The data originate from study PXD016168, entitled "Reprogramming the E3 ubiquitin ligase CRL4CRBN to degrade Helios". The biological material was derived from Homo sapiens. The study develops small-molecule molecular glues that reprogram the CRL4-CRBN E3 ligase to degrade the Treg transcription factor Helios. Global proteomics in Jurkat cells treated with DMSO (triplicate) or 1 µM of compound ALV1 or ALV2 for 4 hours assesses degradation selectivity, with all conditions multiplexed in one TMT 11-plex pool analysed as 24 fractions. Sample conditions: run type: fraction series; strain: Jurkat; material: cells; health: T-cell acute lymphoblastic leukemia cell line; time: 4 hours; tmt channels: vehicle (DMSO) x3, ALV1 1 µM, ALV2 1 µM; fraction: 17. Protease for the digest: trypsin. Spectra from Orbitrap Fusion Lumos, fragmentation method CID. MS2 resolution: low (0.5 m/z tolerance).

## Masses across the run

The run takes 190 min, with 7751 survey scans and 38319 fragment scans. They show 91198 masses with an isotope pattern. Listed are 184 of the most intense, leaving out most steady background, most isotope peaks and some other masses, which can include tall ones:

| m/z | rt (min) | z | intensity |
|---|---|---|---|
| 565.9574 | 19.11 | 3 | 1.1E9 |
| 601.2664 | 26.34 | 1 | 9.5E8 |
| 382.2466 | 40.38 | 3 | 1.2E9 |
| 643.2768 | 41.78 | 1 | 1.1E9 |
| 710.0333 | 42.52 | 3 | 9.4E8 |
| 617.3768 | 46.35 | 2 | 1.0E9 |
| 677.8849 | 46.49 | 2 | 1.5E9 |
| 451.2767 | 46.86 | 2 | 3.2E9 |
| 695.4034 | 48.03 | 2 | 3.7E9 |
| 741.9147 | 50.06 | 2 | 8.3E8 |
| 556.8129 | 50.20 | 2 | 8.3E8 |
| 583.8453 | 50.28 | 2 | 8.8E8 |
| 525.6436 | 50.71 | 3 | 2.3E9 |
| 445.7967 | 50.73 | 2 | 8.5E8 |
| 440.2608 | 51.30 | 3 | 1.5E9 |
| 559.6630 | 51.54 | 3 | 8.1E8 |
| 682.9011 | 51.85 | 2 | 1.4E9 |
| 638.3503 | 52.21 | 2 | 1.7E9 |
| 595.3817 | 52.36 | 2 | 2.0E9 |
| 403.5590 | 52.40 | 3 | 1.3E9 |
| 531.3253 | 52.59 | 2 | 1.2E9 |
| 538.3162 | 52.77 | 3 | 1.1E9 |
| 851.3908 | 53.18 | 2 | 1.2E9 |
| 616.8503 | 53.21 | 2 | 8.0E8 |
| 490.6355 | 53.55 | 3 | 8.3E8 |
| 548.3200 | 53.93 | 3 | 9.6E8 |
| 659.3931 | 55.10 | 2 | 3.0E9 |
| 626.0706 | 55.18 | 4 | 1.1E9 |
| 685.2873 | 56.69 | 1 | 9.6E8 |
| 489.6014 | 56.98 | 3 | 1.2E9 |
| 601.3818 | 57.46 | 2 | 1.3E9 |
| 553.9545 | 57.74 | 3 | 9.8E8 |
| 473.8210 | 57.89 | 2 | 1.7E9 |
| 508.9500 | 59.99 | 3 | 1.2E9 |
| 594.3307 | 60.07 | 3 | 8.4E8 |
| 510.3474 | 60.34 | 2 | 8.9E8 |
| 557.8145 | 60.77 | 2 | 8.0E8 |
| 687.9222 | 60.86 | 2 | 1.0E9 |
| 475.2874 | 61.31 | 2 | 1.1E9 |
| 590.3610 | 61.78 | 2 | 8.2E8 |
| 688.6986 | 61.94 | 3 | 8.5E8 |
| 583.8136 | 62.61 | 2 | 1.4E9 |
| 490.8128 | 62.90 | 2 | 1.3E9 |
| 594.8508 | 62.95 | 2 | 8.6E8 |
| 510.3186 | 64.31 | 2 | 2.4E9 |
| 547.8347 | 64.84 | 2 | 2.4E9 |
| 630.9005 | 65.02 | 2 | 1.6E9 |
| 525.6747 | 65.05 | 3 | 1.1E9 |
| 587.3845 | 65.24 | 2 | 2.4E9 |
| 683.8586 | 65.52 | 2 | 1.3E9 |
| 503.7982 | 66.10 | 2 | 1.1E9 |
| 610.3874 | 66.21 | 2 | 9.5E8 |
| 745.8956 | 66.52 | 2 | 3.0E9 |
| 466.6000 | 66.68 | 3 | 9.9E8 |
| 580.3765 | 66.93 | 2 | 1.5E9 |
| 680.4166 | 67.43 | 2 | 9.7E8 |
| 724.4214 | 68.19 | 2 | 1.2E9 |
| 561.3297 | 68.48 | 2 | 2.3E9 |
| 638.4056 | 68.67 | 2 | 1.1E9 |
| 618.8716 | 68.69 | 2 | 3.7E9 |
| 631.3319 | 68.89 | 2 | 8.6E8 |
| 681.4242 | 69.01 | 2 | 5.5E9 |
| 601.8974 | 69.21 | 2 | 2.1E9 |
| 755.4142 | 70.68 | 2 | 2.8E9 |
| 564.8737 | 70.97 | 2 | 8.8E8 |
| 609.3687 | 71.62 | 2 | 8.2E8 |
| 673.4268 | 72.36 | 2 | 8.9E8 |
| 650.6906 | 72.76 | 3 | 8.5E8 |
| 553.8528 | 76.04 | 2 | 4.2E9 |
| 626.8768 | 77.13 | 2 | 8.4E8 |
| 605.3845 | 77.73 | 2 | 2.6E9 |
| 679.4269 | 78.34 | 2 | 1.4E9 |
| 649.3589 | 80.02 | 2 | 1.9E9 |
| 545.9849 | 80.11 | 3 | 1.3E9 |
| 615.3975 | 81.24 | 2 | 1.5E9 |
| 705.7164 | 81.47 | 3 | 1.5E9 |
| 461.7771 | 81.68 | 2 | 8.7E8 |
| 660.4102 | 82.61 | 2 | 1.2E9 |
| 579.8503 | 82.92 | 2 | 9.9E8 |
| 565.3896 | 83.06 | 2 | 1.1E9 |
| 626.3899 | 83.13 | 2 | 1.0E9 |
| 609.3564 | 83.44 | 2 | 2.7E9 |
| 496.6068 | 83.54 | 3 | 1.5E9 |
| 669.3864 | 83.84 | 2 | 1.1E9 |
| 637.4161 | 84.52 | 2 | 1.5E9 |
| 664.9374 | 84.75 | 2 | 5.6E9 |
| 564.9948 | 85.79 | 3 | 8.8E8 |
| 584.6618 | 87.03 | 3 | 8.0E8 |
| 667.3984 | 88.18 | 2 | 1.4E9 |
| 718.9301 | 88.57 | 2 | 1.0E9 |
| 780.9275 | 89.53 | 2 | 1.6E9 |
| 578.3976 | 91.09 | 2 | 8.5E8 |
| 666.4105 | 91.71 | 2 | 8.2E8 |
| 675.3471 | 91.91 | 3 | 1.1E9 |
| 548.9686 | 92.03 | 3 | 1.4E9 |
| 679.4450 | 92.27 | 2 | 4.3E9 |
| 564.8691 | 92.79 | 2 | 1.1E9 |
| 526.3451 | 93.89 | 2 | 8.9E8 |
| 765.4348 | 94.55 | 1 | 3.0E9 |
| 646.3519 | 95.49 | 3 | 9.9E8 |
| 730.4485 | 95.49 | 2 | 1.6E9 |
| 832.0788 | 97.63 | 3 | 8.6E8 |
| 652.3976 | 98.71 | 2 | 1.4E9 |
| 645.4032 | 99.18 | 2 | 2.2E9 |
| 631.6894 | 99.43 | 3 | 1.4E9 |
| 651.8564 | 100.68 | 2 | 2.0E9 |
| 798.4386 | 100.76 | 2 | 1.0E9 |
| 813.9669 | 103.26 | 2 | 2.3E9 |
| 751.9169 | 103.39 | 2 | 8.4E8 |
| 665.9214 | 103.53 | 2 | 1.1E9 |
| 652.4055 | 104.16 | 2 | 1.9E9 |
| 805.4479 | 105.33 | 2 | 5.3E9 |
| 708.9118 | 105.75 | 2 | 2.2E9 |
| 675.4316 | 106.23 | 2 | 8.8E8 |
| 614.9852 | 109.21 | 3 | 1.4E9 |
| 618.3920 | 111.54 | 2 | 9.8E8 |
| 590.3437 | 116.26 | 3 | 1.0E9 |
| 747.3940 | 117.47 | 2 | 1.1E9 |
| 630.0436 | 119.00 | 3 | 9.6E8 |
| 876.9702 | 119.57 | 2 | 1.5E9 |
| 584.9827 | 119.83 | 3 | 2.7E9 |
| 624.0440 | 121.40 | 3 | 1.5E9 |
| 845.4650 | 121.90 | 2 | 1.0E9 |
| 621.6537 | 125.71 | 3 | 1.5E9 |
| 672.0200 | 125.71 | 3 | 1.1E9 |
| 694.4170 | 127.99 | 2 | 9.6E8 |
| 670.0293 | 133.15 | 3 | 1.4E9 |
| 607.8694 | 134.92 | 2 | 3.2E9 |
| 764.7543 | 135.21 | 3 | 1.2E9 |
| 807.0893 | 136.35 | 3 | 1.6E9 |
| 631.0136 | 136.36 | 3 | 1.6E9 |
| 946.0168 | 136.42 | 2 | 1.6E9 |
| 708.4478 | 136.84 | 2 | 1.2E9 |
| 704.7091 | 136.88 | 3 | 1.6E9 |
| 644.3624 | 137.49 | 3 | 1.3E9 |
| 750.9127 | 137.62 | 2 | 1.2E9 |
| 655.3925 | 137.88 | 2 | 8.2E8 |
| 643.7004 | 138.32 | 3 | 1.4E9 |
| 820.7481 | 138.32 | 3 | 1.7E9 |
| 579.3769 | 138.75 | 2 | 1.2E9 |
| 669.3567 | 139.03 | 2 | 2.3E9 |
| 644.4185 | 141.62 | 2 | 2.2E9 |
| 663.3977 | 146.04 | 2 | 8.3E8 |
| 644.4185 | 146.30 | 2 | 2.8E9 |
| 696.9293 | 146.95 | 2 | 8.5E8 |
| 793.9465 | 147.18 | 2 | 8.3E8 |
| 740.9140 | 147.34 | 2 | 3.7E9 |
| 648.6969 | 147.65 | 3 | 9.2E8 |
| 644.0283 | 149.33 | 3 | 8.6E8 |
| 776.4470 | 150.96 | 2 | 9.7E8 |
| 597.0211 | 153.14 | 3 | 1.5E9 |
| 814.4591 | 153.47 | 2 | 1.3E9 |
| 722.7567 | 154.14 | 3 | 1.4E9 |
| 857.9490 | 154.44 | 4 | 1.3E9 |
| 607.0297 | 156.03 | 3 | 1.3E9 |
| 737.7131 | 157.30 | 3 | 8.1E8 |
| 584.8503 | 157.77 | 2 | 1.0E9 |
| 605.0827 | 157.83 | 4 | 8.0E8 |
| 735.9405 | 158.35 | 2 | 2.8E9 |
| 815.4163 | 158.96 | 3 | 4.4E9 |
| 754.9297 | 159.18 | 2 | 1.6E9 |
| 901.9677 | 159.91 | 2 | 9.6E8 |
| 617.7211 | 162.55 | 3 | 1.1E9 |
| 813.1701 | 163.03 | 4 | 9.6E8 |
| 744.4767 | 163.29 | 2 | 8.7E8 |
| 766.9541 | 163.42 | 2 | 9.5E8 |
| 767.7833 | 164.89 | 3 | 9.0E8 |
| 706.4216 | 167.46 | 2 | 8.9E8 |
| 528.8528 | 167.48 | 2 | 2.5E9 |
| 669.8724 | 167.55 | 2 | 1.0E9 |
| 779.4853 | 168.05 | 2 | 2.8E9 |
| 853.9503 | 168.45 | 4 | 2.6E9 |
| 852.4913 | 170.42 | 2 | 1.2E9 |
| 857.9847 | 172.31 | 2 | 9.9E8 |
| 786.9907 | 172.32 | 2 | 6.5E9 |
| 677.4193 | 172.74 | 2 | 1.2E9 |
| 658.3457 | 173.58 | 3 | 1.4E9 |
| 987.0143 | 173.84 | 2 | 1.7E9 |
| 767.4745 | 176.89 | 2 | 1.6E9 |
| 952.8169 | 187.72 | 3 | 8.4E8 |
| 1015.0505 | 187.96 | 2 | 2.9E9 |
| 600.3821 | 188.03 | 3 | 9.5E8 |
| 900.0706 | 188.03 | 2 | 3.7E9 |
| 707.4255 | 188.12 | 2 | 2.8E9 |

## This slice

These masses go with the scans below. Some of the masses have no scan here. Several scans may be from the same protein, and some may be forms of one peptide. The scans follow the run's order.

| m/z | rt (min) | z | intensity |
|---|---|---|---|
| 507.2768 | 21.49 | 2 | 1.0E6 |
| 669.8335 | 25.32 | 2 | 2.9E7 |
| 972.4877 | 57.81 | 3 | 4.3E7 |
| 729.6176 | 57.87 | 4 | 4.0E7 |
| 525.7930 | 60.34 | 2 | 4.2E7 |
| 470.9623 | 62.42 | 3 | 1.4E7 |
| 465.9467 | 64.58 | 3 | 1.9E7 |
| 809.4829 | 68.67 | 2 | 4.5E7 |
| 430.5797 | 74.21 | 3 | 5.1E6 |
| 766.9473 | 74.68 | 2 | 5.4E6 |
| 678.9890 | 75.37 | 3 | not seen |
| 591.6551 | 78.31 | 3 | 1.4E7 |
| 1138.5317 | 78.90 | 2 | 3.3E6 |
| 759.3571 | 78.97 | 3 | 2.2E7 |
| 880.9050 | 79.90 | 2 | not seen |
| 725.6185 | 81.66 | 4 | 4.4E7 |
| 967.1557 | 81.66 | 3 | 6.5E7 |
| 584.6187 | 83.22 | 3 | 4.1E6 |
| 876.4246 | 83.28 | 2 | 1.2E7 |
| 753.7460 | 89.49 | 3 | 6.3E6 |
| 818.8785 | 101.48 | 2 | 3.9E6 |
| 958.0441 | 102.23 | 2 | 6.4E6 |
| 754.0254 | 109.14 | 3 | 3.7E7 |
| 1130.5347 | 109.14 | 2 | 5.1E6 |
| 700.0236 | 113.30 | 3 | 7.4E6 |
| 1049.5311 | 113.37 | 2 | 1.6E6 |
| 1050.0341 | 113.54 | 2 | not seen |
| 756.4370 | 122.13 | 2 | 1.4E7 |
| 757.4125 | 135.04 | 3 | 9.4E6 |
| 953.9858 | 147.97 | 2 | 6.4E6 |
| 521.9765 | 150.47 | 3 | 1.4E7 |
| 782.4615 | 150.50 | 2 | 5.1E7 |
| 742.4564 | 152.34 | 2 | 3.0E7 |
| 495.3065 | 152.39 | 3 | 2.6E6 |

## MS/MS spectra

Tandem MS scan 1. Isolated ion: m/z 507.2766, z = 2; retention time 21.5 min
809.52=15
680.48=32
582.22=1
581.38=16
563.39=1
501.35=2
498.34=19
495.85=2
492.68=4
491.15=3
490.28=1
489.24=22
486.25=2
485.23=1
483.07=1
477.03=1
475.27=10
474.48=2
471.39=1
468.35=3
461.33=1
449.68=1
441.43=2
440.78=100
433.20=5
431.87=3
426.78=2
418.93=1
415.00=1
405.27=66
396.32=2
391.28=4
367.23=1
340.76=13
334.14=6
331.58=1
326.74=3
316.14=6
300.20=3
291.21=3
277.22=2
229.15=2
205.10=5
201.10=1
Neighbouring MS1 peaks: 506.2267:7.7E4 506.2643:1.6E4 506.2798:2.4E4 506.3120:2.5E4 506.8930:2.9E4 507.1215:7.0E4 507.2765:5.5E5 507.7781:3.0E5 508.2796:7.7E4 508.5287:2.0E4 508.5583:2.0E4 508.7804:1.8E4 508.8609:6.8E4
Ranked matches:
#1 [+229.1629]-HTLVEAD (99%)
Protein: Spectrin beta chain, non-erythrocytic 1 (SPTBN1, Q01082)
Peak labels: 205.10 [y2] | 316.14 [y3-H2O] | 334.14 [y3] | 340.76 [b4++] | 405.27 [b5++] | 433.20 [y4] | 440.78 [b6++] | 468.35 [b2] | 498.34 [p-H2O++] | 581.38 [b3] | 582.22 [b3 M+1] | 680.48 [b4] | 809.52 [b5]

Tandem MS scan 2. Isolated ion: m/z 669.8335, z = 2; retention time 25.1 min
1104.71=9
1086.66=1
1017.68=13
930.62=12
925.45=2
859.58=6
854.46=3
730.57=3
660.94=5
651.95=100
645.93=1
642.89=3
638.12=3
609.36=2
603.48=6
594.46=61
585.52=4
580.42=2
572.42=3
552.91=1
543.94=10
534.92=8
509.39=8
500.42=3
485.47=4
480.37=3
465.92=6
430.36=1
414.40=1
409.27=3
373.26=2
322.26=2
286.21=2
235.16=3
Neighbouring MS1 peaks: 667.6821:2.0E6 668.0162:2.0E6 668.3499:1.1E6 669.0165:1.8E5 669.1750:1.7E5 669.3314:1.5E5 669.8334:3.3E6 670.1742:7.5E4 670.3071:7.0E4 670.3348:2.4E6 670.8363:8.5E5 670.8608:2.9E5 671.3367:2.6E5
Ranked matches:
#1 [+229.1629]-ALASGTEASSTD (99%)
Protein: Ubiquitin-conjugating enzyme E2 S (UBE2S, Q16763)
Peak labels: 235.16 [y2] | 322.26 [y3] | 409.27 [y4] | 414.40 [b2] | 480.37 [y5] | 485.47 [b3] | 572.42 [b4] | 609.36 [y6] | 660.94 [p-H2O++] | 730.57 [b6] | 854.46 [y9] | 859.58 [b7] | 925.45 [y10] | 930.62 [b8] | 1017.68 [b9] | 1086.66 [b10-H2O] | 1104.71 [b10]

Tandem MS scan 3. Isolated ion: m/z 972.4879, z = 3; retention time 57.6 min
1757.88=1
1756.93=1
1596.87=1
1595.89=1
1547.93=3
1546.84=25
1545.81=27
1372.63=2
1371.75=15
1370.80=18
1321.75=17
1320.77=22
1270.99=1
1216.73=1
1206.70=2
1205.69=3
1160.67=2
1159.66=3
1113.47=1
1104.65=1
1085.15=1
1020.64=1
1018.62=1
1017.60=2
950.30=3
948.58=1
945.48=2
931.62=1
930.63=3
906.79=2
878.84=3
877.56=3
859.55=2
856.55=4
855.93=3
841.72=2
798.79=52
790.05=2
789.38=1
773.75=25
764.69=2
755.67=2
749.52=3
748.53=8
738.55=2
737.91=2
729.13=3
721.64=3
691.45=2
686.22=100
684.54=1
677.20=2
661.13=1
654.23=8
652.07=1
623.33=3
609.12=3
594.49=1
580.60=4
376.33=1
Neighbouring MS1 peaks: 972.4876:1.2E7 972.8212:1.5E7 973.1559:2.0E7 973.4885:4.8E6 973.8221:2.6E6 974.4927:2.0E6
Ranked matches:
#1 [+229.1629]-ALASGTEASSTDPGAPGGPGGAEGPM[+15.9949]AK[+229.1629] (99%)
Protein: Ubiquitin-conjugating enzyme E2 S (UBE2S, Q16763)
Peak labels: 376.33 [y1] | 580.60 [y10++] | 609.12 [y11++] | 686.22 [y13++] | 691.45 [y4] | 721.64 [y14++] | 729.13 [b14-H2O++] | 737.91 [b14++] | 748.53 [y5] | 749.52 [y5 M+1] | 773.75 [b15++] | 798.79 [y16++] | 855.93 [y17++] | 877.56 [y6] | 948.58 [y7] | 950.30 [y19++] | 1017.60 [b9] | 1018.62 [b9 M+1] | 1104.65 [b10] | 1159.66 [y10] | 1160.67 [y10 M+1] | 1205.69 [b11] | 1206.70 [b11 M+1] | 1216.73 [y11] | 1320.77 [b12] | 1321.75 [b12 M+1] | 1370.80 [y13] | 1371.75 [y13 M+1] | 1545.81 [b15] | 1546.84 [b15 M+1] | 1595.89 [y16] | 1596.87 [y16 M+1] | 1756.93 [b18] | 1757.88 [b18 M+1]

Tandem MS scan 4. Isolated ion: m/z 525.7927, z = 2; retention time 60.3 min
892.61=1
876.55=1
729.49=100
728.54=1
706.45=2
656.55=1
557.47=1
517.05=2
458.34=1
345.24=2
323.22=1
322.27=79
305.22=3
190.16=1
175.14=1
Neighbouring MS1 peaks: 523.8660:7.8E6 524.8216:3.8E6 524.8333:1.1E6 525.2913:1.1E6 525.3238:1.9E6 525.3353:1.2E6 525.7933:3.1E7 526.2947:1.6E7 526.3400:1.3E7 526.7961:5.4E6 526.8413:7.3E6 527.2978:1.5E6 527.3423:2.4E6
Ranked matches:
#1 [+229.1629]-DIVGDFR (99%)
Protein: Mitochondrial enolase superfamily member 1 (ENOSF1, Q7L5Y1)
Peak labels: 175.14 [y1] | 305.22 [y2-NH3] | 322.27 [y2] | 345.24 [b1] | 458.34 [b2] | 517.05 [p-H2O++] | 729.49 [b5] | 876.55 [b6]

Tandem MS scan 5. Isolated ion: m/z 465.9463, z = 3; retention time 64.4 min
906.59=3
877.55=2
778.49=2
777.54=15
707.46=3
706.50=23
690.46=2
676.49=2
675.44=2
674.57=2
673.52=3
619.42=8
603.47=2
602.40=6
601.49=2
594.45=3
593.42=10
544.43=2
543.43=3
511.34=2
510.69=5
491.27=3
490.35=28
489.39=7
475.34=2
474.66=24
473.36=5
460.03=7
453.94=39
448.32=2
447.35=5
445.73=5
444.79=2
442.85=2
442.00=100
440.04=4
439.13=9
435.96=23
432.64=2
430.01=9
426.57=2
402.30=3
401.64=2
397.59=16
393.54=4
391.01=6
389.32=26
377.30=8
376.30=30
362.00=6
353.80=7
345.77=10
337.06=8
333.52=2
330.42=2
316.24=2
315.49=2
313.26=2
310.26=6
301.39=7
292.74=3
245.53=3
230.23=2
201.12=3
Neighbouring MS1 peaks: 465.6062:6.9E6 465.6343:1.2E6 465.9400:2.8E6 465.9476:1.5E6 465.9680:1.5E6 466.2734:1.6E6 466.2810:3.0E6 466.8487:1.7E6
Ranked matches:
#1 [+229.1629]-YTVLAENK[+229.1629] (99%)
Protein: Splicing factor, suppressor of white-apricot homolog (SFSWAP, Q12872)
Peak labels: 310.26 [y3++] | 345.77 [y4++] | 353.80 [b4++] | 376.30 [y1] | 377.30 [y1 M+1] | 389.32 [b5++] | 402.30 [y5++] | 453.94 [b6++] | 473.36 [y2-NH3] | 490.35 [y2] | 491.27 [y2 M+1] | 593.42 [b3] | 594.45 [b3 M+1] | 602.40 [y3-NH3] | 603.47 [y3-NH3 M+1] | 619.42 [y3] | 690.46 [y4] | 706.50 [b4] | 707.46 [b4 M+1] | 777.54 [b5] | 778.49 [b5 M+1] | 906.59 [b6]

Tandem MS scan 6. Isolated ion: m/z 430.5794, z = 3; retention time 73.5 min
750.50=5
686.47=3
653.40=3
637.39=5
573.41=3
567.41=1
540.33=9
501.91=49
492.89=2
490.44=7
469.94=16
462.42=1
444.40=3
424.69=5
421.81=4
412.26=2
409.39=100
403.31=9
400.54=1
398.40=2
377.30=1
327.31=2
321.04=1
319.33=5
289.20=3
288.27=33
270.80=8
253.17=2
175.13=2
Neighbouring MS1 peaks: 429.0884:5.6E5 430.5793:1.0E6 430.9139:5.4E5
Ranked matches:
#1 [+229.1629]-FIM[+15.9949]LHDIR (99%)
Protein: Trafficking protein particle complex subunit 2 (TRAPPC2, P0DI81)
Peak labels: 175.13 [y1] | 270.80 [y4++] | 288.27 [y2] | 377.30 [b1] | 403.31 [y3] | 424.69 [p-H2O+++] | 444.40 [b5++] | 490.44 [b2] | 492.89 [b6-H2O++] | 501.91 [b6++] | 540.33 [y4] | 637.39 [b3] | 653.40 [y5] | 750.50 [b4]

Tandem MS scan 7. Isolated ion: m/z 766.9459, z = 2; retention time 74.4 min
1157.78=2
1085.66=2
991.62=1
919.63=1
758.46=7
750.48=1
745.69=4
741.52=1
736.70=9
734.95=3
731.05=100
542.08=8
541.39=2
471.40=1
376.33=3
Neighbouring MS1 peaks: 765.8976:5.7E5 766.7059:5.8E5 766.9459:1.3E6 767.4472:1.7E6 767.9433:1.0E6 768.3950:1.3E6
Ranked matches:
#1 [+229.1629]-C[+57.0215]VLVGDGAVGK[+229.1629] (60%)
#2 [+229.1629]-LQADLNC[+57.0215]LK[+229.1629] (5%)
#3 anything else (35%)
Protein: Rho-related GTP-binding protein RhoU (RHOU, Q7L0Q8) (or a close relative), if the peptide is right
Peak labels under the best match: 376.33 [y1] | 471.40 [b2-H2O] | 1157.78 [b10]

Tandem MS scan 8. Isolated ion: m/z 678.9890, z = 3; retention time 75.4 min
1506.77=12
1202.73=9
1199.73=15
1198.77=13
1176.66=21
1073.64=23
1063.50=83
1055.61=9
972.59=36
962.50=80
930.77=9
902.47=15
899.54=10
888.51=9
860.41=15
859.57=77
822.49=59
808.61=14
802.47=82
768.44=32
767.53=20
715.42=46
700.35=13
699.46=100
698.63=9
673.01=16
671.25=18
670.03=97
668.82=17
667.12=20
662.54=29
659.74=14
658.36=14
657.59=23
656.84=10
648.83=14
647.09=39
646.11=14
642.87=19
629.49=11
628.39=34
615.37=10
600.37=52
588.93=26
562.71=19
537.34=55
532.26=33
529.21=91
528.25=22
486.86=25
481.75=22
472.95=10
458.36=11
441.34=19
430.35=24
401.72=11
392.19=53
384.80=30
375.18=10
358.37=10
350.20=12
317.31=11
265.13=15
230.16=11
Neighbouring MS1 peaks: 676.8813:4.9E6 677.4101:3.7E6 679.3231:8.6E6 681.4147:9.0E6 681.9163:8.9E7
Ranked matches:
#1 [+229.1629]-SPWVC[+57.0215]LTC[+57.0215]SSVHC[+57.0215]GR (99%)
Protein: Ubiquitin carboxyl-terminal hydrolase 3 (USP3, Q9Y6I4)
Peak labels: 317.31 [b1] | 358.37 [y6++] | 375.18 [y3-NH3] | 392.19 [y3] | 401.72 [y7++] | 472.95 [y8-H2O++] | 481.75 [y8++] | 486.86 [b6++] | 529.21 [y4] | 532.26 [y9++] | 537.34 [b7++] | 588.93 [y10++] | 600.37 [b3] | 628.39 [y5] | 629.49 [y5 M+1] | 668.82 [y11++] | 673.01 [p-H2O+++] | 699.46 [b4] | 700.35 [b4 M+1] | 715.42 [y6] | 802.47 [y7] | 822.49 [b12++] | 859.57 [b5] | 860.41 [b5 M+1] | 902.47 [b13++] | 962.50 [y8] | 972.59 [b6] | 1055.61 [b7-H2O] | 1063.50 [y9] | 1073.64 [b7] | 1176.66 [y10] | 1506.77 [b11]

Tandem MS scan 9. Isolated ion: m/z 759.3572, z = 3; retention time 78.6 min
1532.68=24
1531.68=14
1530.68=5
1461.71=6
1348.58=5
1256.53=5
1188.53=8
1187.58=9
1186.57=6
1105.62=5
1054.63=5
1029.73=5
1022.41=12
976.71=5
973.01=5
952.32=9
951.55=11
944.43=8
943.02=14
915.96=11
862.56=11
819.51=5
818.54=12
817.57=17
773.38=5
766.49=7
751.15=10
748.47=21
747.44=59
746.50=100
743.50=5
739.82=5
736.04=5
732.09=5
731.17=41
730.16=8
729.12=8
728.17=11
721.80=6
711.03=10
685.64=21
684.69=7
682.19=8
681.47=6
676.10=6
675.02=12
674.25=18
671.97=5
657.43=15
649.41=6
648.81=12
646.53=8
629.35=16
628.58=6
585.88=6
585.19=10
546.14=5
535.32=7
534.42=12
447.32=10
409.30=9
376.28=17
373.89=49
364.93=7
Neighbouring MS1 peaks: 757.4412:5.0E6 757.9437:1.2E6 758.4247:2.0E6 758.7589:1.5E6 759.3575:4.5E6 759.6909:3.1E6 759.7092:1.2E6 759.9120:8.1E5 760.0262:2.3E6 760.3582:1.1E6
Ranked matches:
#1 [+42.0106]-M[+15.9949]EC[+57.0215]PHLSSSVC[+57.0215]IAPDSAK[+229.1629] (99%)
Protein: Ubiquitin carboxyl-terminal hydrolase 3 (USP3, Q9Y6I4)
Peak labels: 373.89 [y5++] | 376.28 [y1] | 409.30 [y6++] | 447.32 [y2] | 534.42 [y3] | 649.41 [y4] | 674.25 [b11++ or y11-NH3++] | 746.50 [y5] | 747.44 [y5 M+1] | 817.57 [y6] | 1186.57 [b10] | 1530.68 [b13]

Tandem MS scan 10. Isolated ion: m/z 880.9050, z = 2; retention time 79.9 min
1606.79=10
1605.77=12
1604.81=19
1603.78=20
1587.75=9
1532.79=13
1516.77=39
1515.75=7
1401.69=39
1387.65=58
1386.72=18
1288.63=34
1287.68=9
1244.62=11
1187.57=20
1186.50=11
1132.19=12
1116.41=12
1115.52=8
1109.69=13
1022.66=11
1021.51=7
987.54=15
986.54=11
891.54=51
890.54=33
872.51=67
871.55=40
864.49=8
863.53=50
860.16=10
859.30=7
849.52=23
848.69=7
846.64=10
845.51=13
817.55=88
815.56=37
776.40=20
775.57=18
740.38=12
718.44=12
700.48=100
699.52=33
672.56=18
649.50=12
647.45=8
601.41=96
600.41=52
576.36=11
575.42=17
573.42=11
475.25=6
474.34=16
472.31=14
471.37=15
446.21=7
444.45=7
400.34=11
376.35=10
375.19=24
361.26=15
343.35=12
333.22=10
Ranked matches:
#1 [+229.1629]-MLTAQ[+0.9840]DMSYDEAR (95%)
Protein: Spectrin beta chain, non-erythrocytic 1 (SPTBN1, Q01082)
Peak labels: 333.22 [a1] | 361.26 [b1] | 375.19 [y3] | 474.34 [b2] | 475.25 [b2 M+1] | 575.42 [b3] | 740.38 [y6] | 775.57 [b5] | 871.55 [y7] | 890.54 [b6] | 986.54 [y8] | 1021.51 [b7] | 1115.52 [y9] | 1186.50 [y10] | 1287.68 [y11] | 1386.72 [b10] | 1515.75 [b11]

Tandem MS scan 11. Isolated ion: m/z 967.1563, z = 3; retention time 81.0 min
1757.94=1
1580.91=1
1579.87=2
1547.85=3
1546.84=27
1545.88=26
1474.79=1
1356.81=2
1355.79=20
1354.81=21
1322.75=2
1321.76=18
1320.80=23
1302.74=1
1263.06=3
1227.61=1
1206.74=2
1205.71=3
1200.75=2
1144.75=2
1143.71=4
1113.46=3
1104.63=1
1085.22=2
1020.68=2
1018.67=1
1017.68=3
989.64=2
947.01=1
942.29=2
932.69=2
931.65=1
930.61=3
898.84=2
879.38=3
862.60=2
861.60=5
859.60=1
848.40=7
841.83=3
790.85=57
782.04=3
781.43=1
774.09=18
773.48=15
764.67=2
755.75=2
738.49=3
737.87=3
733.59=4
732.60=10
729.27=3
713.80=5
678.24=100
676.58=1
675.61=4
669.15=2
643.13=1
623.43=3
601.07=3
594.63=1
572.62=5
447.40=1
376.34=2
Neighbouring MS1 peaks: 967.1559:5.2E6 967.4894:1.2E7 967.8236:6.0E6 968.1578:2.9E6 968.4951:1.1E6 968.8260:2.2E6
Relative to scan 3, the neutral mass is about 15.99 Da lighter. The peaks in common include scan 3's b9, b11, b12, b14++, b15, b15++ and y1. Moved by the same mass: scan 3's y4 to 675.61, y5 to 732.60, y6 to 861.60, y10 to 1143.71, y11 to 1200.75.
Ranked matches:
#1 [+229.1629]-ALASGTEASSTDPGAPGGPGGAEGPMAK[+229.1629] (99%)
Protein: Ubiquitin-conjugating enzyme E2 S (UBE2S, Q16763)
Peak labels: 376.34 [y1] | 601.07 [y11++] | 675.61 [y4] | 676.58 [y4 M+1] | 678.24 [y13++] | 713.80 [y14++] | 732.60 [y5] | 733.59 [y5 M+1] | 737.87 [b14++] | 764.67 [b15-H2O++] | 773.48 [b15++] | 790.85 [y16++] | 859.60 [b7] | 861.60 [y6] | 862.60 [y6 M+1] | 930.61 [b8] | 931.65 [b8 M+1] | 1017.68 [b9] | 1018.67 [b9 M+1] | 1143.71 [y10] | 1144.75 [y10 M+1] | 1200.75 [y11] | 1205.71 [b11] | 1206.74 [b11 M+1] | 1320.80 [b12] | 1321.76 [b12 M+1] | 1354.81 [y13] | 1355.79 [y13 M+1] | 1474.79 [b14] | 1545.88 [b15] | 1546.84 [b15 M+1] | 1579.87 [y16] | 1580.91 [y16 M+1]

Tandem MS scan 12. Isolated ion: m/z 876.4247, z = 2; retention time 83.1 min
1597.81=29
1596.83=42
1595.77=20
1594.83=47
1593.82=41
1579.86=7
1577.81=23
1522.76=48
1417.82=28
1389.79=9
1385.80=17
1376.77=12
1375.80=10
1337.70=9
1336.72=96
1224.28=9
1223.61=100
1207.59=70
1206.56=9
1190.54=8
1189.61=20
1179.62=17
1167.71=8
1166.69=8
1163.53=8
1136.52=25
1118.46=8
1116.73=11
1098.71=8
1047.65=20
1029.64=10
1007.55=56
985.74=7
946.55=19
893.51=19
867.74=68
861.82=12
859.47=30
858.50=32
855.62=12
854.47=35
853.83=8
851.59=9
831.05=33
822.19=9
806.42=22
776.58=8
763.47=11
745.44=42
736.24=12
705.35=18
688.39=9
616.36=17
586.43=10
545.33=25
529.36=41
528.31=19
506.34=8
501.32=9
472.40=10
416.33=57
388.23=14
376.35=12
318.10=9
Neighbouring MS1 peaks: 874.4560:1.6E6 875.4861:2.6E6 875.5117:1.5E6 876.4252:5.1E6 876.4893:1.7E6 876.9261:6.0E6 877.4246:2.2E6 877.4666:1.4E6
Ranked matches:
#1 [+229.1629]-WLSENSTC[+57.0215]PIC[+57.0215]R (99%)
Protein: E3 ubiquitin-protein ligase RLIM (RLIM, Q9NVW2)
Peak labels: 318.10 [y2-NH3] | 388.23 [a1] | 416.33 [b1] | 501.32 [a2] | 528.31 [y4-NH3] | 529.36 [b2] | 545.33 [y4] | 616.36 [b3] | 688.39 [y5-NH3] | 705.35 [y5] | 745.44 [b4] | 806.42 [y6] | 859.47 [b5] | 867.74 [p-H2O++] | 893.51 [y7] | 946.55 [b6] | 1007.55 [y8] | 1029.64 [b7-H2O] | 1047.65 [b7] | 1136.52 [y9] | 1179.62 [a8] | 1189.61 [b8-H2O] | 1190.54 [b8-H2O M+1] | 1206.56 [y10-NH3] | 1207.59 [b8] | 1223.61 [y10] | 1336.72 [y11] | 1337.70 [y11 M+1] | 1389.79 [a10] | 1417.82 [b10] | 1577.81 [b11]

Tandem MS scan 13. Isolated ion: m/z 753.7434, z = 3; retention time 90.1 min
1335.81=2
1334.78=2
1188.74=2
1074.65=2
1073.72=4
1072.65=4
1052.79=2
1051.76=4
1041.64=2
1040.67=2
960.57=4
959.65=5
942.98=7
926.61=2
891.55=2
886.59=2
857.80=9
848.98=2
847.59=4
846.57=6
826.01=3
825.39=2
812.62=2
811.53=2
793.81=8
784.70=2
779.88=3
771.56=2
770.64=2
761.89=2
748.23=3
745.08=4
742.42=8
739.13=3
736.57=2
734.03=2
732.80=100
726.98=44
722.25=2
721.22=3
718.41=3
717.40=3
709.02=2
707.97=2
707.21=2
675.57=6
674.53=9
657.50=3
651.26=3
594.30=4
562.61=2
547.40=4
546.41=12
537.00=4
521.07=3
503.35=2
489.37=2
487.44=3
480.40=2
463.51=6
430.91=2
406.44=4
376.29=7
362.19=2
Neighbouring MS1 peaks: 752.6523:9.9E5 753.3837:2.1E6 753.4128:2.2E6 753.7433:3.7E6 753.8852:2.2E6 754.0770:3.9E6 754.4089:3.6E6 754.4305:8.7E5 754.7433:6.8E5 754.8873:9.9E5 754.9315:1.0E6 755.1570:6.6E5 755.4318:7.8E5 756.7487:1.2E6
Ranked matches:
#1 [+229.1629]-DVSSVELLM[+15.9949]NN[+0.9840]HQGIK[+229.1629] (45%)
#2 [+229.1629]-DVSSVELLM[+15.9949]N[+0.9840]NHQGIK[+229.1629] (45%)
#3 [+229.1629]-DVSSVELLM[+15.9949]NNHQ[+0.9840]GIK[+229.1629] (5%)
Protein: Spectrin beta chain, non-erythrocytic 1 (SPTBN1, Q01082)
Peak labels under the best match: 376.29 [y1] | 406.44 [y5++] | 537.00 [b8++] | 546.41 [y3] | 547.40 [y3 M+1] | 594.30 [y8++] | 657.50 [y4-NH3] | 674.53 [y4] | 717.40 [b5] | 811.53 [y5] | 846.57 [b6] | 847.59 [b6 M+1] | 857.80 [b13++] | 926.61 [y6] | 959.65 [b7] | 1040.67 [y7] | 1041.64 [y7 M+1] | 1072.65 [b8] | 1073.72 [b8 M+1]

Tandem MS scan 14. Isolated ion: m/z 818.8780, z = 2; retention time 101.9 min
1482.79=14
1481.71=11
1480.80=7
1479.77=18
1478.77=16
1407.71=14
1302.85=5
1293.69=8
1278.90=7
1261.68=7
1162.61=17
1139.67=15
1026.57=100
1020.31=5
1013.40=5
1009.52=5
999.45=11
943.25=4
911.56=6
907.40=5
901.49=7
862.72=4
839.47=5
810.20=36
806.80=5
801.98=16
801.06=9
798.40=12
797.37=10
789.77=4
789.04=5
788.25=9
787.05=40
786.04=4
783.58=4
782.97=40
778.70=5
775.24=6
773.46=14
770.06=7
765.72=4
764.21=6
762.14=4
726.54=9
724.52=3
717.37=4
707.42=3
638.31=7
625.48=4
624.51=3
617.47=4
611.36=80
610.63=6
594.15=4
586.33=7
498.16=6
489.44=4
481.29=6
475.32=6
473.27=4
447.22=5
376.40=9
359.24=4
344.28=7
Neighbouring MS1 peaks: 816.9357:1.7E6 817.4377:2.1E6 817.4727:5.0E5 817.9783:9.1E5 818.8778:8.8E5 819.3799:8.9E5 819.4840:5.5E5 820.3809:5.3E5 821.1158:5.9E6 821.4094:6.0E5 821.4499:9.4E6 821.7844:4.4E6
Ranked matches:
#1 [+229.1629]-NMYC[+57.0215]IDIYC[+57.0215]R (99%)
Protein: Mediator of RNA polymerase II transcription subunit 14 (MED14, O60244)
Peak labels: 344.28 [b1] | 475.32 [b2] | 481.29 [y3-NH3] | 498.16 [y3] | 611.36 [y4] | 726.54 [y5] | 798.40 [b4] | 810.20 [p-H2O++] | 839.47 [y6] | 911.56 [b5] | 999.45 [y7] | 1009.52 [b6-NH3] | 1026.57 [b6] | 1139.67 [b7] | 1162.61 [y8] | 1293.69 [y9] | 1302.85 [b8]

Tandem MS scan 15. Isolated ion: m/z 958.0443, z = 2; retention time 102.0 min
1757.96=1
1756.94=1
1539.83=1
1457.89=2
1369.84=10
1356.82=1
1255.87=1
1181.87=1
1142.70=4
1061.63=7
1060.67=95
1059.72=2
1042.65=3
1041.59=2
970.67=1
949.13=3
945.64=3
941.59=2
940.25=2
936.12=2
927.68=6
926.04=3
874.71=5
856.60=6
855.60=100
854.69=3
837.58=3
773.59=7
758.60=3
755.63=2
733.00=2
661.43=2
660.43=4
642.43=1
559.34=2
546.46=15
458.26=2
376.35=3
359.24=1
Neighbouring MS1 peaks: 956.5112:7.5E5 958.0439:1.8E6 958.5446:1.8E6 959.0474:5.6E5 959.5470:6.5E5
Ranked matches:
#1 [+229.1629]-EVTTLTADPPDGIK[+229.1629] (99%)
Protein: Ubiquitin-conjugating enzyme E2 S (UBE2S, Q16763)
Peak labels: 376.35 [y1] | 458.26 [b2] | 546.46 [y3] | 642.43 [b4-H2O] | 660.43 [b4] | 755.63 [b5-H2O] | 758.60 [y5] | 773.59 [b5] | 837.58 [y6-H2O] | 855.60 [y6] | 874.71 [b6] | 927.68 [b7-H2O] | 945.64 [b7] | 949.13 [p-H2O++] | 1042.65 [b8-H2O] | 1060.67 [b8] | 1061.63 [b8 M+1] | 1142.70 [y9] | 1369.84 [b11] | 1457.89 [y12]

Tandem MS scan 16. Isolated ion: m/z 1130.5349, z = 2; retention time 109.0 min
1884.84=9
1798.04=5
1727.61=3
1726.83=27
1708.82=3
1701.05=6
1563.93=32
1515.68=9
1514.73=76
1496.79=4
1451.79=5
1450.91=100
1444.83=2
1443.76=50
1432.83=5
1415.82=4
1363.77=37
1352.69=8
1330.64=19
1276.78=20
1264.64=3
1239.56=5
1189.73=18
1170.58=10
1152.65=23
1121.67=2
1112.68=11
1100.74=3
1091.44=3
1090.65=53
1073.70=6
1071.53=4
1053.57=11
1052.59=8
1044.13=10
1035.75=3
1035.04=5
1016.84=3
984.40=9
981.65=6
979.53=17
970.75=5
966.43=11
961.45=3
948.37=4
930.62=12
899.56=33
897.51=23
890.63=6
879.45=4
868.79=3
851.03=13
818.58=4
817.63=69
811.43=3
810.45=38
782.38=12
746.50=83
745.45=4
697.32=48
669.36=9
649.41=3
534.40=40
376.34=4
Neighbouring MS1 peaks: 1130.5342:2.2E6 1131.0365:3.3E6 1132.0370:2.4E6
Against scan 9, this peptide measures about 15.99 Da lighter. Shared peaks include scan 9's y1, y3, y4, y5 and y6. Shifted by that mass: that scan's b10 to 1170.58, b13 to 1514.73.
Ranked matches:
#1 [+42.0106]-MEC[+57.0215]PHLSSSVC[+57.0215]IAPDSAK[+229.1629] (99%)
Protein: Ubiquitin carboxyl-terminal hydrolase 3 (USP3, Q9Y6I4)
Peak labels: 376.34 [y1] | 534.40 [y3] | 649.41 [y4] | 669.36 [a5] | 697.32 [b5] | 746.50 [y5] | 782.38 [a6] | 810.45 [b6] | 811.43 [b6 M+1] | 817.63 [y6] | 818.58 [y6 M+1] | 851.03 [y14++] | 879.45 [b7-H2O] | 890.63 [y15-H2O++] | 897.51 [b7] | 899.56 [y15++] | 930.62 [y7] | 966.43 [b8-H2O] | 970.75 [y16-H2O++] | 979.53 [y16++] | 984.40 [b8] | 1044.13 [y17++] | 1053.57 [b9-H2O] | 1071.53 [b9] | 1073.70 [y8-NH3] | 1090.65 [y8] | 1121.67 [p-H2O++] | 1152.65 [b10-H2O] | 1170.58 [b10] | 1189.73 [y9] | 1276.78 [y10] | 1330.64 [b11] | 1363.77 [y11] | 1432.83 [y12-H2O] | 1443.76 [b12] | 1444.83 [b12 M+1] | 1450.91 [y12] | 1451.79 [y12 M+1] | 1496.79 [b13-H2O] | 1514.73 [b13] | 1515.68 [b13 M+1] | 1563.93 [y13] | 1701.05 [y14] | 1708.82 [b15-H2O] | 1726.83 [b15] | 1798.04 [y15] | 1884.84 [b17]

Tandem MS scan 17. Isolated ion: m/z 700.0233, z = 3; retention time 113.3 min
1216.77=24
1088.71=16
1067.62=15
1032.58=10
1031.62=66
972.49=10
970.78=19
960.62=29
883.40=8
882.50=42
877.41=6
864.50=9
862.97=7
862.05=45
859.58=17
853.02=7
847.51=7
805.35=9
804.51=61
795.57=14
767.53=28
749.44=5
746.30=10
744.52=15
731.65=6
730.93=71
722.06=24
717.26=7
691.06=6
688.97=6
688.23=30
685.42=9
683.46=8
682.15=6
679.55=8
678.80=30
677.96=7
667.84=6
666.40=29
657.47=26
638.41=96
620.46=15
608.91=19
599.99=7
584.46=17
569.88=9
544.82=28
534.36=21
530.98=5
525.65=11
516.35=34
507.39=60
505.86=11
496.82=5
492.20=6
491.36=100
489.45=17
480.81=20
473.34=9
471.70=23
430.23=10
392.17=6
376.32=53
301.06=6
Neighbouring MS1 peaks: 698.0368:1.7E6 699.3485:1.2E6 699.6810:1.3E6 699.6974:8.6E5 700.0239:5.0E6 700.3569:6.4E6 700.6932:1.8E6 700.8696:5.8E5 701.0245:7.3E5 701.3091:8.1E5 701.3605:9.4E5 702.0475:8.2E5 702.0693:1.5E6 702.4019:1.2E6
Ranked matches:
#1 [+229.1629]-LQLC[+57.0215]DTAGQDEFDK[+229.1629] (99%)
Protein: Rho-related GTP-binding protein RhoU (RHOU, Q7L0Q8)
Peak labels: 376.32 [y1] | 473.34 [y2-H2O] | 480.81 [b6++] | 491.36 [y2] | 492.20 [y2 M+1] | 505.86 [y6++] | 507.39 [b7-H2O++] | 516.35 [b7++] | 534.36 [y7++] | 544.82 [b8++] | 569.88 [y8++] | 584.46 [b3] | 599.99 [b9-H2O++] | 608.91 [b9++] | 620.46 [y9++ or y3-H2O] | 638.41 [y3] | 657.47 [b10-H2O++] | 666.40 [b10++] | 677.96 [y10++] | 722.06 [b11-H2O++] | 730.93 [b11++] | 744.52 [b4] | 767.53 [y4] | 795.57 [b12-H2O++] | 804.51 [b12++] | 853.02 [b13-H2O++] | 859.58 [b5] | 862.05 [b13++] | 864.50 [y5-H2O] | 882.50 [y5] | 883.40 [y5 M+1] | 960.62 [b6] | 1031.62 [b7] | 1032.58 [b7 M+1] | 1067.62 [y7] | 1088.71 [b8] | 1216.77 [b9]

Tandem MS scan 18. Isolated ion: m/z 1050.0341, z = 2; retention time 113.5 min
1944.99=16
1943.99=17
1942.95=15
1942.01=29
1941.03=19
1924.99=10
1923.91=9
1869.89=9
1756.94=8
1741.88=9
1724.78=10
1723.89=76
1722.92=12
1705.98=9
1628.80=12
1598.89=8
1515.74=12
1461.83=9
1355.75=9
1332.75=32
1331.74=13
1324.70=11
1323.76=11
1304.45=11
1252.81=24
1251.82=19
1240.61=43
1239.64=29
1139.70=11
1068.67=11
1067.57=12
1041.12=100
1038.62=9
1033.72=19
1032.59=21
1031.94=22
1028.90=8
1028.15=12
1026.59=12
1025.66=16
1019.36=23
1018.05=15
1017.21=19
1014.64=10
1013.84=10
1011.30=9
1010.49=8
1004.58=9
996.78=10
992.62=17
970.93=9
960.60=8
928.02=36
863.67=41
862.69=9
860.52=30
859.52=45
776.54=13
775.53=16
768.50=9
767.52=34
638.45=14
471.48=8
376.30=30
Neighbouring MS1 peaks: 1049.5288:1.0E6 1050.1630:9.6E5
Compared with scan 17, this peptide measures about 1.01 Da heavier. Shared peaks include scan 17's b5, b6, y1, y3 and y4.
Ranked matches:
#1 [+229.1629]-LQLC[+57.0215]DTAGQ[+0.9840]DEFDK[+229.1629] (50%)
#2 [+229.1629]-LQLC[+57.0215]DTAGQDEFDK[+229.1629] selected as M+1 (40%)
Protein: Rho-related GTP-binding protein RhoU (RHOU, Q7L0Q8)
Peak labels under the best match: 376.30 [y1] | 471.48 [b2] | 638.45 [y3] | 767.52 [y4] | 768.50 [y4 M+1] | 859.52 [b5] | 860.52 [b5 M+1] | 960.60 [b6] | 1014.64 [b7-NH3] | 1041.12 [p-H2O++] | 1139.70 [y8] | 1240.61 [y9] | 1332.75 [b10] | 1355.75 [y10] | 1461.83 [b11] | 1515.74 [y11] | 1628.80 [y12] | 1723.89 [b13] | 1724.78 [b13 M+1] | 1756.94 [y13]

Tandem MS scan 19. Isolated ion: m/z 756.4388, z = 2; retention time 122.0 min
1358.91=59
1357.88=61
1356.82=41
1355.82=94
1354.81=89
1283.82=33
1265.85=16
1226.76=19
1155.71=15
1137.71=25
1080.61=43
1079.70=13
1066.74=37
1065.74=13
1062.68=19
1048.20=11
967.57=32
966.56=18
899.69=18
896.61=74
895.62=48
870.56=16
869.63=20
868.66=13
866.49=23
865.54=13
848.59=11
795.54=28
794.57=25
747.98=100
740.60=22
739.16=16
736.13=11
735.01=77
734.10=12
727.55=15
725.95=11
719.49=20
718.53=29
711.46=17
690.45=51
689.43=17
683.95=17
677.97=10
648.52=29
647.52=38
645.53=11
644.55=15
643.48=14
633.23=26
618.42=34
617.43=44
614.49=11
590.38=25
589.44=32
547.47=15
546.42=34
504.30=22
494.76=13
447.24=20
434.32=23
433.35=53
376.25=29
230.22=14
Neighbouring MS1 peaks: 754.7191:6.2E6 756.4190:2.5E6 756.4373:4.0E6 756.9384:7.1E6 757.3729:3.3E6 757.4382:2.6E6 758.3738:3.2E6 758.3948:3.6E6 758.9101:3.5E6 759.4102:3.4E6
Ranked matches:
#1 [+229.1629]-GC[+57.0215]GITFTLGK[+229.1629] (99%)
Protein: Mitochondrial enolase superfamily member 1 (ENOSF1, Q7L5Y1)
Peak labels: 376.25 [y1] | 433.35 [y2] | 447.24 [b2] | 504.30 [b3] | 546.42 [y3] | 547.47 [y3 M+1] | 589.44 [a4] | 617.43 [b4] | 647.52 [y4] | 718.53 [b5] | 794.57 [y5] | 865.54 [b6] | 895.62 [y6] | 966.56 [b7] | 1065.74 [y8] | 1079.70 [b8]

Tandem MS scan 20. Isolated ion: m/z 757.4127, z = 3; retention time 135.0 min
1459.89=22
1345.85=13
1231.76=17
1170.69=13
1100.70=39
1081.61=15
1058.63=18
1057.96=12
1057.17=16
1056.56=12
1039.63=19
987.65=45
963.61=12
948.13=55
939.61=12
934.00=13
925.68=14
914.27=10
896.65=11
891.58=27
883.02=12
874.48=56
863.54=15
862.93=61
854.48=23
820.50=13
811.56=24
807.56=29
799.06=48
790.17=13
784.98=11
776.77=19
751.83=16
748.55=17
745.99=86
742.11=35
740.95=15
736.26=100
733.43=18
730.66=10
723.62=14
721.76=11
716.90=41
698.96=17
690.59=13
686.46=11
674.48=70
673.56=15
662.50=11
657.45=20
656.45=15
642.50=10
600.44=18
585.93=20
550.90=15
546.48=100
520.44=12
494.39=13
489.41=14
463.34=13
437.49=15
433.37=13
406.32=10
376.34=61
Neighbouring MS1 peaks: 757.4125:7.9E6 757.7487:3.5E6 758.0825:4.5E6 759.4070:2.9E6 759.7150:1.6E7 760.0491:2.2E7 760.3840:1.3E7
Ranked matches:
#1 [+229.1629]-DVSS[+27.9949]VELLMNNHQGIK[+229.1629] (40%)
#2 [+229.1629]-DVS[+27.9949]SVELLMNNHQGIK[+229.1629] (40%)
#3 anything else (20%)
Protein: Spectrin beta chain, non-erythrocytic 1 (SPTBN1, Q01082), if the peptide is right
Peak labels under the best match: 376.34 [y1] | 406.32 [y5++] | 463.34 [y6++] | 489.41 [y2] | 520.44 [y7++] | 546.48 [y3] | 550.90 [b8++] | 585.93 [y8++] | 642.50 [y9++] | 656.45 [y4-H2O] | 657.45 [y4-NH3] | 673.56 [b10++] | 674.48 [y4] | 698.96 [y10++] | 730.66 [b11++] | 790.17 [b12-H2O++] | 799.06 [b12++] | 811.56 [y5] | 862.93 [b13++] | 874.48 [b6] | 891.58 [b14++] | 914.27 [y14++] | 925.68 [y6] | 948.13 [b15++] | 963.61 [y15++] | 987.65 [b7] | 1039.63 [y7] | 1100.70 [b8] | 1170.69 [y8] | 1231.76 [b9] | 1345.85 [b10] | 1459.89 [b11]

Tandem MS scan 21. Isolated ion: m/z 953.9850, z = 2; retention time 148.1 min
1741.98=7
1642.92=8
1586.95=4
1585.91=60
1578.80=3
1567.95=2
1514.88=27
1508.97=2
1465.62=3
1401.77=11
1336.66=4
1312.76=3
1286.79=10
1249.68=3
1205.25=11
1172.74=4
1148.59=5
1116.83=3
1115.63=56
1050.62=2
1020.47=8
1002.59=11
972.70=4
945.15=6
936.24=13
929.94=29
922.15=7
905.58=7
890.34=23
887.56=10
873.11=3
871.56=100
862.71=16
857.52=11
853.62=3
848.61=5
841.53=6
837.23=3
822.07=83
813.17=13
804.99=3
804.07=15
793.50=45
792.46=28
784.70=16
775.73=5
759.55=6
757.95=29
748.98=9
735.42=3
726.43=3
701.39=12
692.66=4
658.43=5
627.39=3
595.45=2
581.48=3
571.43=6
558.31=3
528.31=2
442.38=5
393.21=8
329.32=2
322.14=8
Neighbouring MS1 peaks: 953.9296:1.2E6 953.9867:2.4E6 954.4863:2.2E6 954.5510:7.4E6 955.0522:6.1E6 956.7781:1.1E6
Ranked matches:
#1 [+229.1629]-VIESTQDLGNDLAGVM[+15.9949] (99%)
Protein: Spectrin beta chain, non-erythrocytic 1 (SPTBN1, Q01082)
Peak labels: 322.14 [y3] | 329.32 [b1] | 393.21 [y4] | 442.38 [b2] | 571.43 [b3] | 658.43 [b4] | 735.42 [y7] | 759.55 [b5] | 792.46 [y8] | 887.56 [b6] | 905.58 [y9] | 945.15 [p-H2O++] | 1002.59 [b7] | 1020.47 [y10] | 1115.63 [b8] | 1116.83 [b8 M+1] | 1148.59 [y11] | 1172.74 [b9] | 1249.68 [y12] | 1286.79 [b10] | 1336.66 [y13] | 1401.77 [b11] | 1465.62 [y14] | 1514.88 [b12] | 1567.95 [b13-H2O] | 1578.80 [y15] | 1585.91 [b13] | 1586.95 [b13 M+1] | 1642.92 [b14] | 1741.98 [b15]

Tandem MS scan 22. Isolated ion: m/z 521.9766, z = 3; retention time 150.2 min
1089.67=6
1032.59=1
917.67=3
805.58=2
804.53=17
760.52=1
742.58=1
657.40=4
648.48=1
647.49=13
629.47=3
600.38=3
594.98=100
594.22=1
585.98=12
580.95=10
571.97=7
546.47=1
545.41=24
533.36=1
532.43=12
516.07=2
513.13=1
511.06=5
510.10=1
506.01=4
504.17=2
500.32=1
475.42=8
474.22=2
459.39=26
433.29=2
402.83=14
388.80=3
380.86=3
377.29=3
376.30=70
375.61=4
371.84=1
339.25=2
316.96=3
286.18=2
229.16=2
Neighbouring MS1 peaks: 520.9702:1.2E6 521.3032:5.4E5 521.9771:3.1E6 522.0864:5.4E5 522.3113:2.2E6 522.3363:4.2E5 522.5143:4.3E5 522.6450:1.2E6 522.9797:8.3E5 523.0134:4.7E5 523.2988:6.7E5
Ranked matches:
#1 [+229.1629]-ELQGFLDGVK[+229.1629] (99%)
Protein: Negative elongation factor B (NELFB, Q8WX92)
Peak labels: 376.30 [y1] | 377.29 [y1 M+1] | 380.86 [y5++] | 402.83 [b5++] | 459.39 [b6++] | 475.42 [y2] | 516.07 [p-H2O+++] | 532.43 [y3] | 533.36 [y3 M+1] | 545.41 [b8++] | 585.98 [b9-H2O++] | 594.98 [b9++] | 600.38 [b3] | 647.49 [y4] | 648.48 [y4 M+1] | 657.40 [b4] | 760.52 [y5] | 804.53 [b5] | 805.58 [b5 M+1] | 917.67 [b6] | 1032.59 [b7] | 1089.67 [b8]

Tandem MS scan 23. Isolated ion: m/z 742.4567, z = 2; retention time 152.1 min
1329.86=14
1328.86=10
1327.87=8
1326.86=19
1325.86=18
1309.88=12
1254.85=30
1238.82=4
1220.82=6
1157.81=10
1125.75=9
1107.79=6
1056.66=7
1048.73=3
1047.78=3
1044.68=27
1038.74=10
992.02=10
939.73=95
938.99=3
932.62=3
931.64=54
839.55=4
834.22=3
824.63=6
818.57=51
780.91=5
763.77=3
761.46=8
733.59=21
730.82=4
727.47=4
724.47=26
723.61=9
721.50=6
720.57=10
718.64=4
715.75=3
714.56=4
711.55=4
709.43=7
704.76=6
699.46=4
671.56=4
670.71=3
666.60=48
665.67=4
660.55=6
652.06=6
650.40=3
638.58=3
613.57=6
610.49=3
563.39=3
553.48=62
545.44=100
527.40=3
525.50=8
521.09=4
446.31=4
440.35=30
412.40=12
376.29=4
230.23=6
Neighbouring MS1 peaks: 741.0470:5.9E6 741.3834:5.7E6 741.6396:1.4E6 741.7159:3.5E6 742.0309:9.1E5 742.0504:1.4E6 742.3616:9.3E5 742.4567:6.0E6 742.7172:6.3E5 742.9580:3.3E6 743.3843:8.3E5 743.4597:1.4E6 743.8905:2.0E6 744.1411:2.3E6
Ranked matches:
#1 [+229.1629]-PLLIGTDVSLAR (99%)
Protein: DDB1- and CUL4-associated factor 1 (DCAF1, Q9Y4B6)
Peak labels: 412.40 [a2] | 440.35 [b2] | 446.31 [y4] | 525.50 [a3] | 527.40 [y5-H2O] | 545.44 [y5] | 553.48 [b3] | 638.58 [a4] | 660.55 [y6] | 666.60 [b4] | 723.61 [b5] | 733.59 [p-H2O++] | 761.46 [y7] | 818.57 [y8] | 824.63 [b6] | 931.64 [y9] | 932.62 [y9 M+1] | 939.73 [b7] | 1038.74 [b8] | 1044.68 [y10] | 1107.79 [b9-H2O] | 1125.75 [b9] | 1157.81 [y11] | 1220.82 [b10-H2O] | 1238.82 [b10] | 1309.88 [b11]

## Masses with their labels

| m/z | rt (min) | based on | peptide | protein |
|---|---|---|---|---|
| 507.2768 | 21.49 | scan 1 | [+229.1629]-HTLVEAD | SPTBN1 |
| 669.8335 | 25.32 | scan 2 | [+229.1629]-ALASGTEASSTD | UBE2S |
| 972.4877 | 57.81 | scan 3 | [+229.1629]-ALASGTEASSTDPGAPGGPGGAEGPM[+15.9949]AK[+229.1629] | UBE2S |
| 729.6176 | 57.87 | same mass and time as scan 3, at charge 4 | [+229.1629]-ALASGTEASSTDPGAPGGPGGAEGPM[+15.9949]AK[+229.1629] | UBE2S |
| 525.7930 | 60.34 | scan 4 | [+229.1629]-DIVGDFR | ENOSF1 |
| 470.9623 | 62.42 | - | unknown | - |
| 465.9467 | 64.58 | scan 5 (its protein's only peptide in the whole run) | [+229.1629]-YTVLAENK[+229.1629] | SFSWAP (rests on one peptide) |
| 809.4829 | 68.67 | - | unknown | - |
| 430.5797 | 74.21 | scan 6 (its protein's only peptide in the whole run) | [+229.1629]-FIM[+15.9949]LHDIR | TRAPPC2 (rests on one peptide) |
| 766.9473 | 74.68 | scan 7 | [+229.1629]-C[+57.0215]VLVGDGAVGK[+229.1629] (uncertain) | RHOU (or a close relative), if the peptide is right |
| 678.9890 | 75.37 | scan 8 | [+229.1629]-SPWVC[+57.0215]LTC[+57.0215]SSVHC[+57.0215]GR | USP3 |
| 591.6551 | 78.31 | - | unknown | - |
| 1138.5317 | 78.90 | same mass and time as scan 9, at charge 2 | [+42.0106]-M[+15.9949]EC[+57.0215]PHLSSSVC[+57.0215]IAPDSAK[+229.1629] | USP3 |
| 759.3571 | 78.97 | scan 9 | [+42.0106]-M[+15.9949]EC[+57.0215]PHLSSSVC[+57.0215]IAPDSAK[+229.1629] | USP3 |
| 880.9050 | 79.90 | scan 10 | [+229.1629]-MLTAQ[+0.9840]DMSYDEAR | SPTBN1 |
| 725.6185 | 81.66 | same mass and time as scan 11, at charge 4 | [+229.1629]-ALASGTEASSTDPGAPGGPGGAEGPMAK[+229.1629] | UBE2S |
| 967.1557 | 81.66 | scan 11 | [+229.1629]-ALASGTEASSTDPGAPGGPGGAEGPMAK[+229.1629] | UBE2S |
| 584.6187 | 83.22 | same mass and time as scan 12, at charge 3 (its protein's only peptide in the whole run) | [+229.1629]-WLSENSTC[+57.0215]PIC[+57.0215]R | RLIM (rests on one peptide) |
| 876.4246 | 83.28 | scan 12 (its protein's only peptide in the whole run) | [+229.1629]-WLSENSTC[+57.0215]PIC[+57.0215]R | RLIM (rests on one peptide) |
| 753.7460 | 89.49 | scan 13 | [+229.1629]-DVSSVELLM[+15.9949]NN[+0.9840]HQGIK[+229.1629] (site uncertain) | SPTBN1 |
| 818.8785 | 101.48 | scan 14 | [+229.1629]-NMYC[+57.0215]IDIYC[+57.0215]R | MED14 |
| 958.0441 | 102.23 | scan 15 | [+229.1629]-EVTTLTADPPDGIK[+229.1629] | UBE2S |
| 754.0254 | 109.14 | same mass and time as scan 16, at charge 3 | [+42.0106]-MEC[+57.0215]PHLSSSVC[+57.0215]IAPDSAK[+229.1629] | USP3 |
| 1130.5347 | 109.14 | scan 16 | [+42.0106]-MEC[+57.0215]PHLSSSVC[+57.0215]IAPDSAK[+229.1629] | USP3 |
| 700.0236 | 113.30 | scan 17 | [+229.1629]-LQLC[+57.0215]DTAGQDEFDK[+229.1629] | RHOU |
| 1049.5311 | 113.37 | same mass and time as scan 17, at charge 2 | [+229.1629]-LQLC[+57.0215]DTAGQDEFDK[+229.1629] | RHOU |
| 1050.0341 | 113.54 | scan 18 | [+229.1629]-LQLC[+57.0215]DTAGQ[+0.9840]DEFDK[+229.1629] (uncertain) | RHOU |
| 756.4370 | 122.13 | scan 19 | [+229.1629]-GC[+57.0215]GITFTLGK[+229.1629] | ENOSF1 |
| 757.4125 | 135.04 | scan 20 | [+229.1629]-DVSS[+27.9949]VELLMNNHQGIK[+229.1629] (only a guess) | SPTBN1, if the peptide is right |
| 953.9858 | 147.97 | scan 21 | [+229.1629]-VIESTQDLGNDLAGVM[+15.9949] | SPTBN1 |
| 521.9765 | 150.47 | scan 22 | [+229.1629]-ELQGFLDGVK[+229.1629] | NELFB |
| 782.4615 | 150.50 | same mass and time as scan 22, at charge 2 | [+229.1629]-ELQGFLDGVK[+229.1629] | NELFB |
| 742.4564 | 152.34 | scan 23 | [+229.1629]-PLLIGTDVSLAR | DCAF1 |
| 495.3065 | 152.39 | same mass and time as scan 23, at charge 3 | [+229.1629]-PLLIGTDVSLAR | DCAF1 |

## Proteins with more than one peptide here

- Scans 1, 10, 13 and 21: 4 peptides of Spectrin beta chain, non-erythrocytic 1 (SPTBN1, Q01082). These scans cover residues 570-576, 977-992, 1295-1307 and 1942-1957 of its 2364 residues. Scan 20 may belong here too.
- Scans 2, 3, 11 and 15: 3 peptides of Ubiquitin-conjugating enzyme E2 S (UBE2S, Q16763). These scans cover residues 19-32 and 170-197 of its 222 residues.
- Scans 4 and 19: 2 peptides of Mitochondrial enolase superfamily member 1 (ENOSF1, Q7L5Y1). These scans cover residues 51-60 and 83-89 of its 443 residues.
- Scans 8, 9 and 16: 2 peptides of Ubiquitin carboxyl-terminal hydrolase 3 (USP3, Q9Y6I4). These scans cover residues 1-18 and 37-51 of its 520 residues.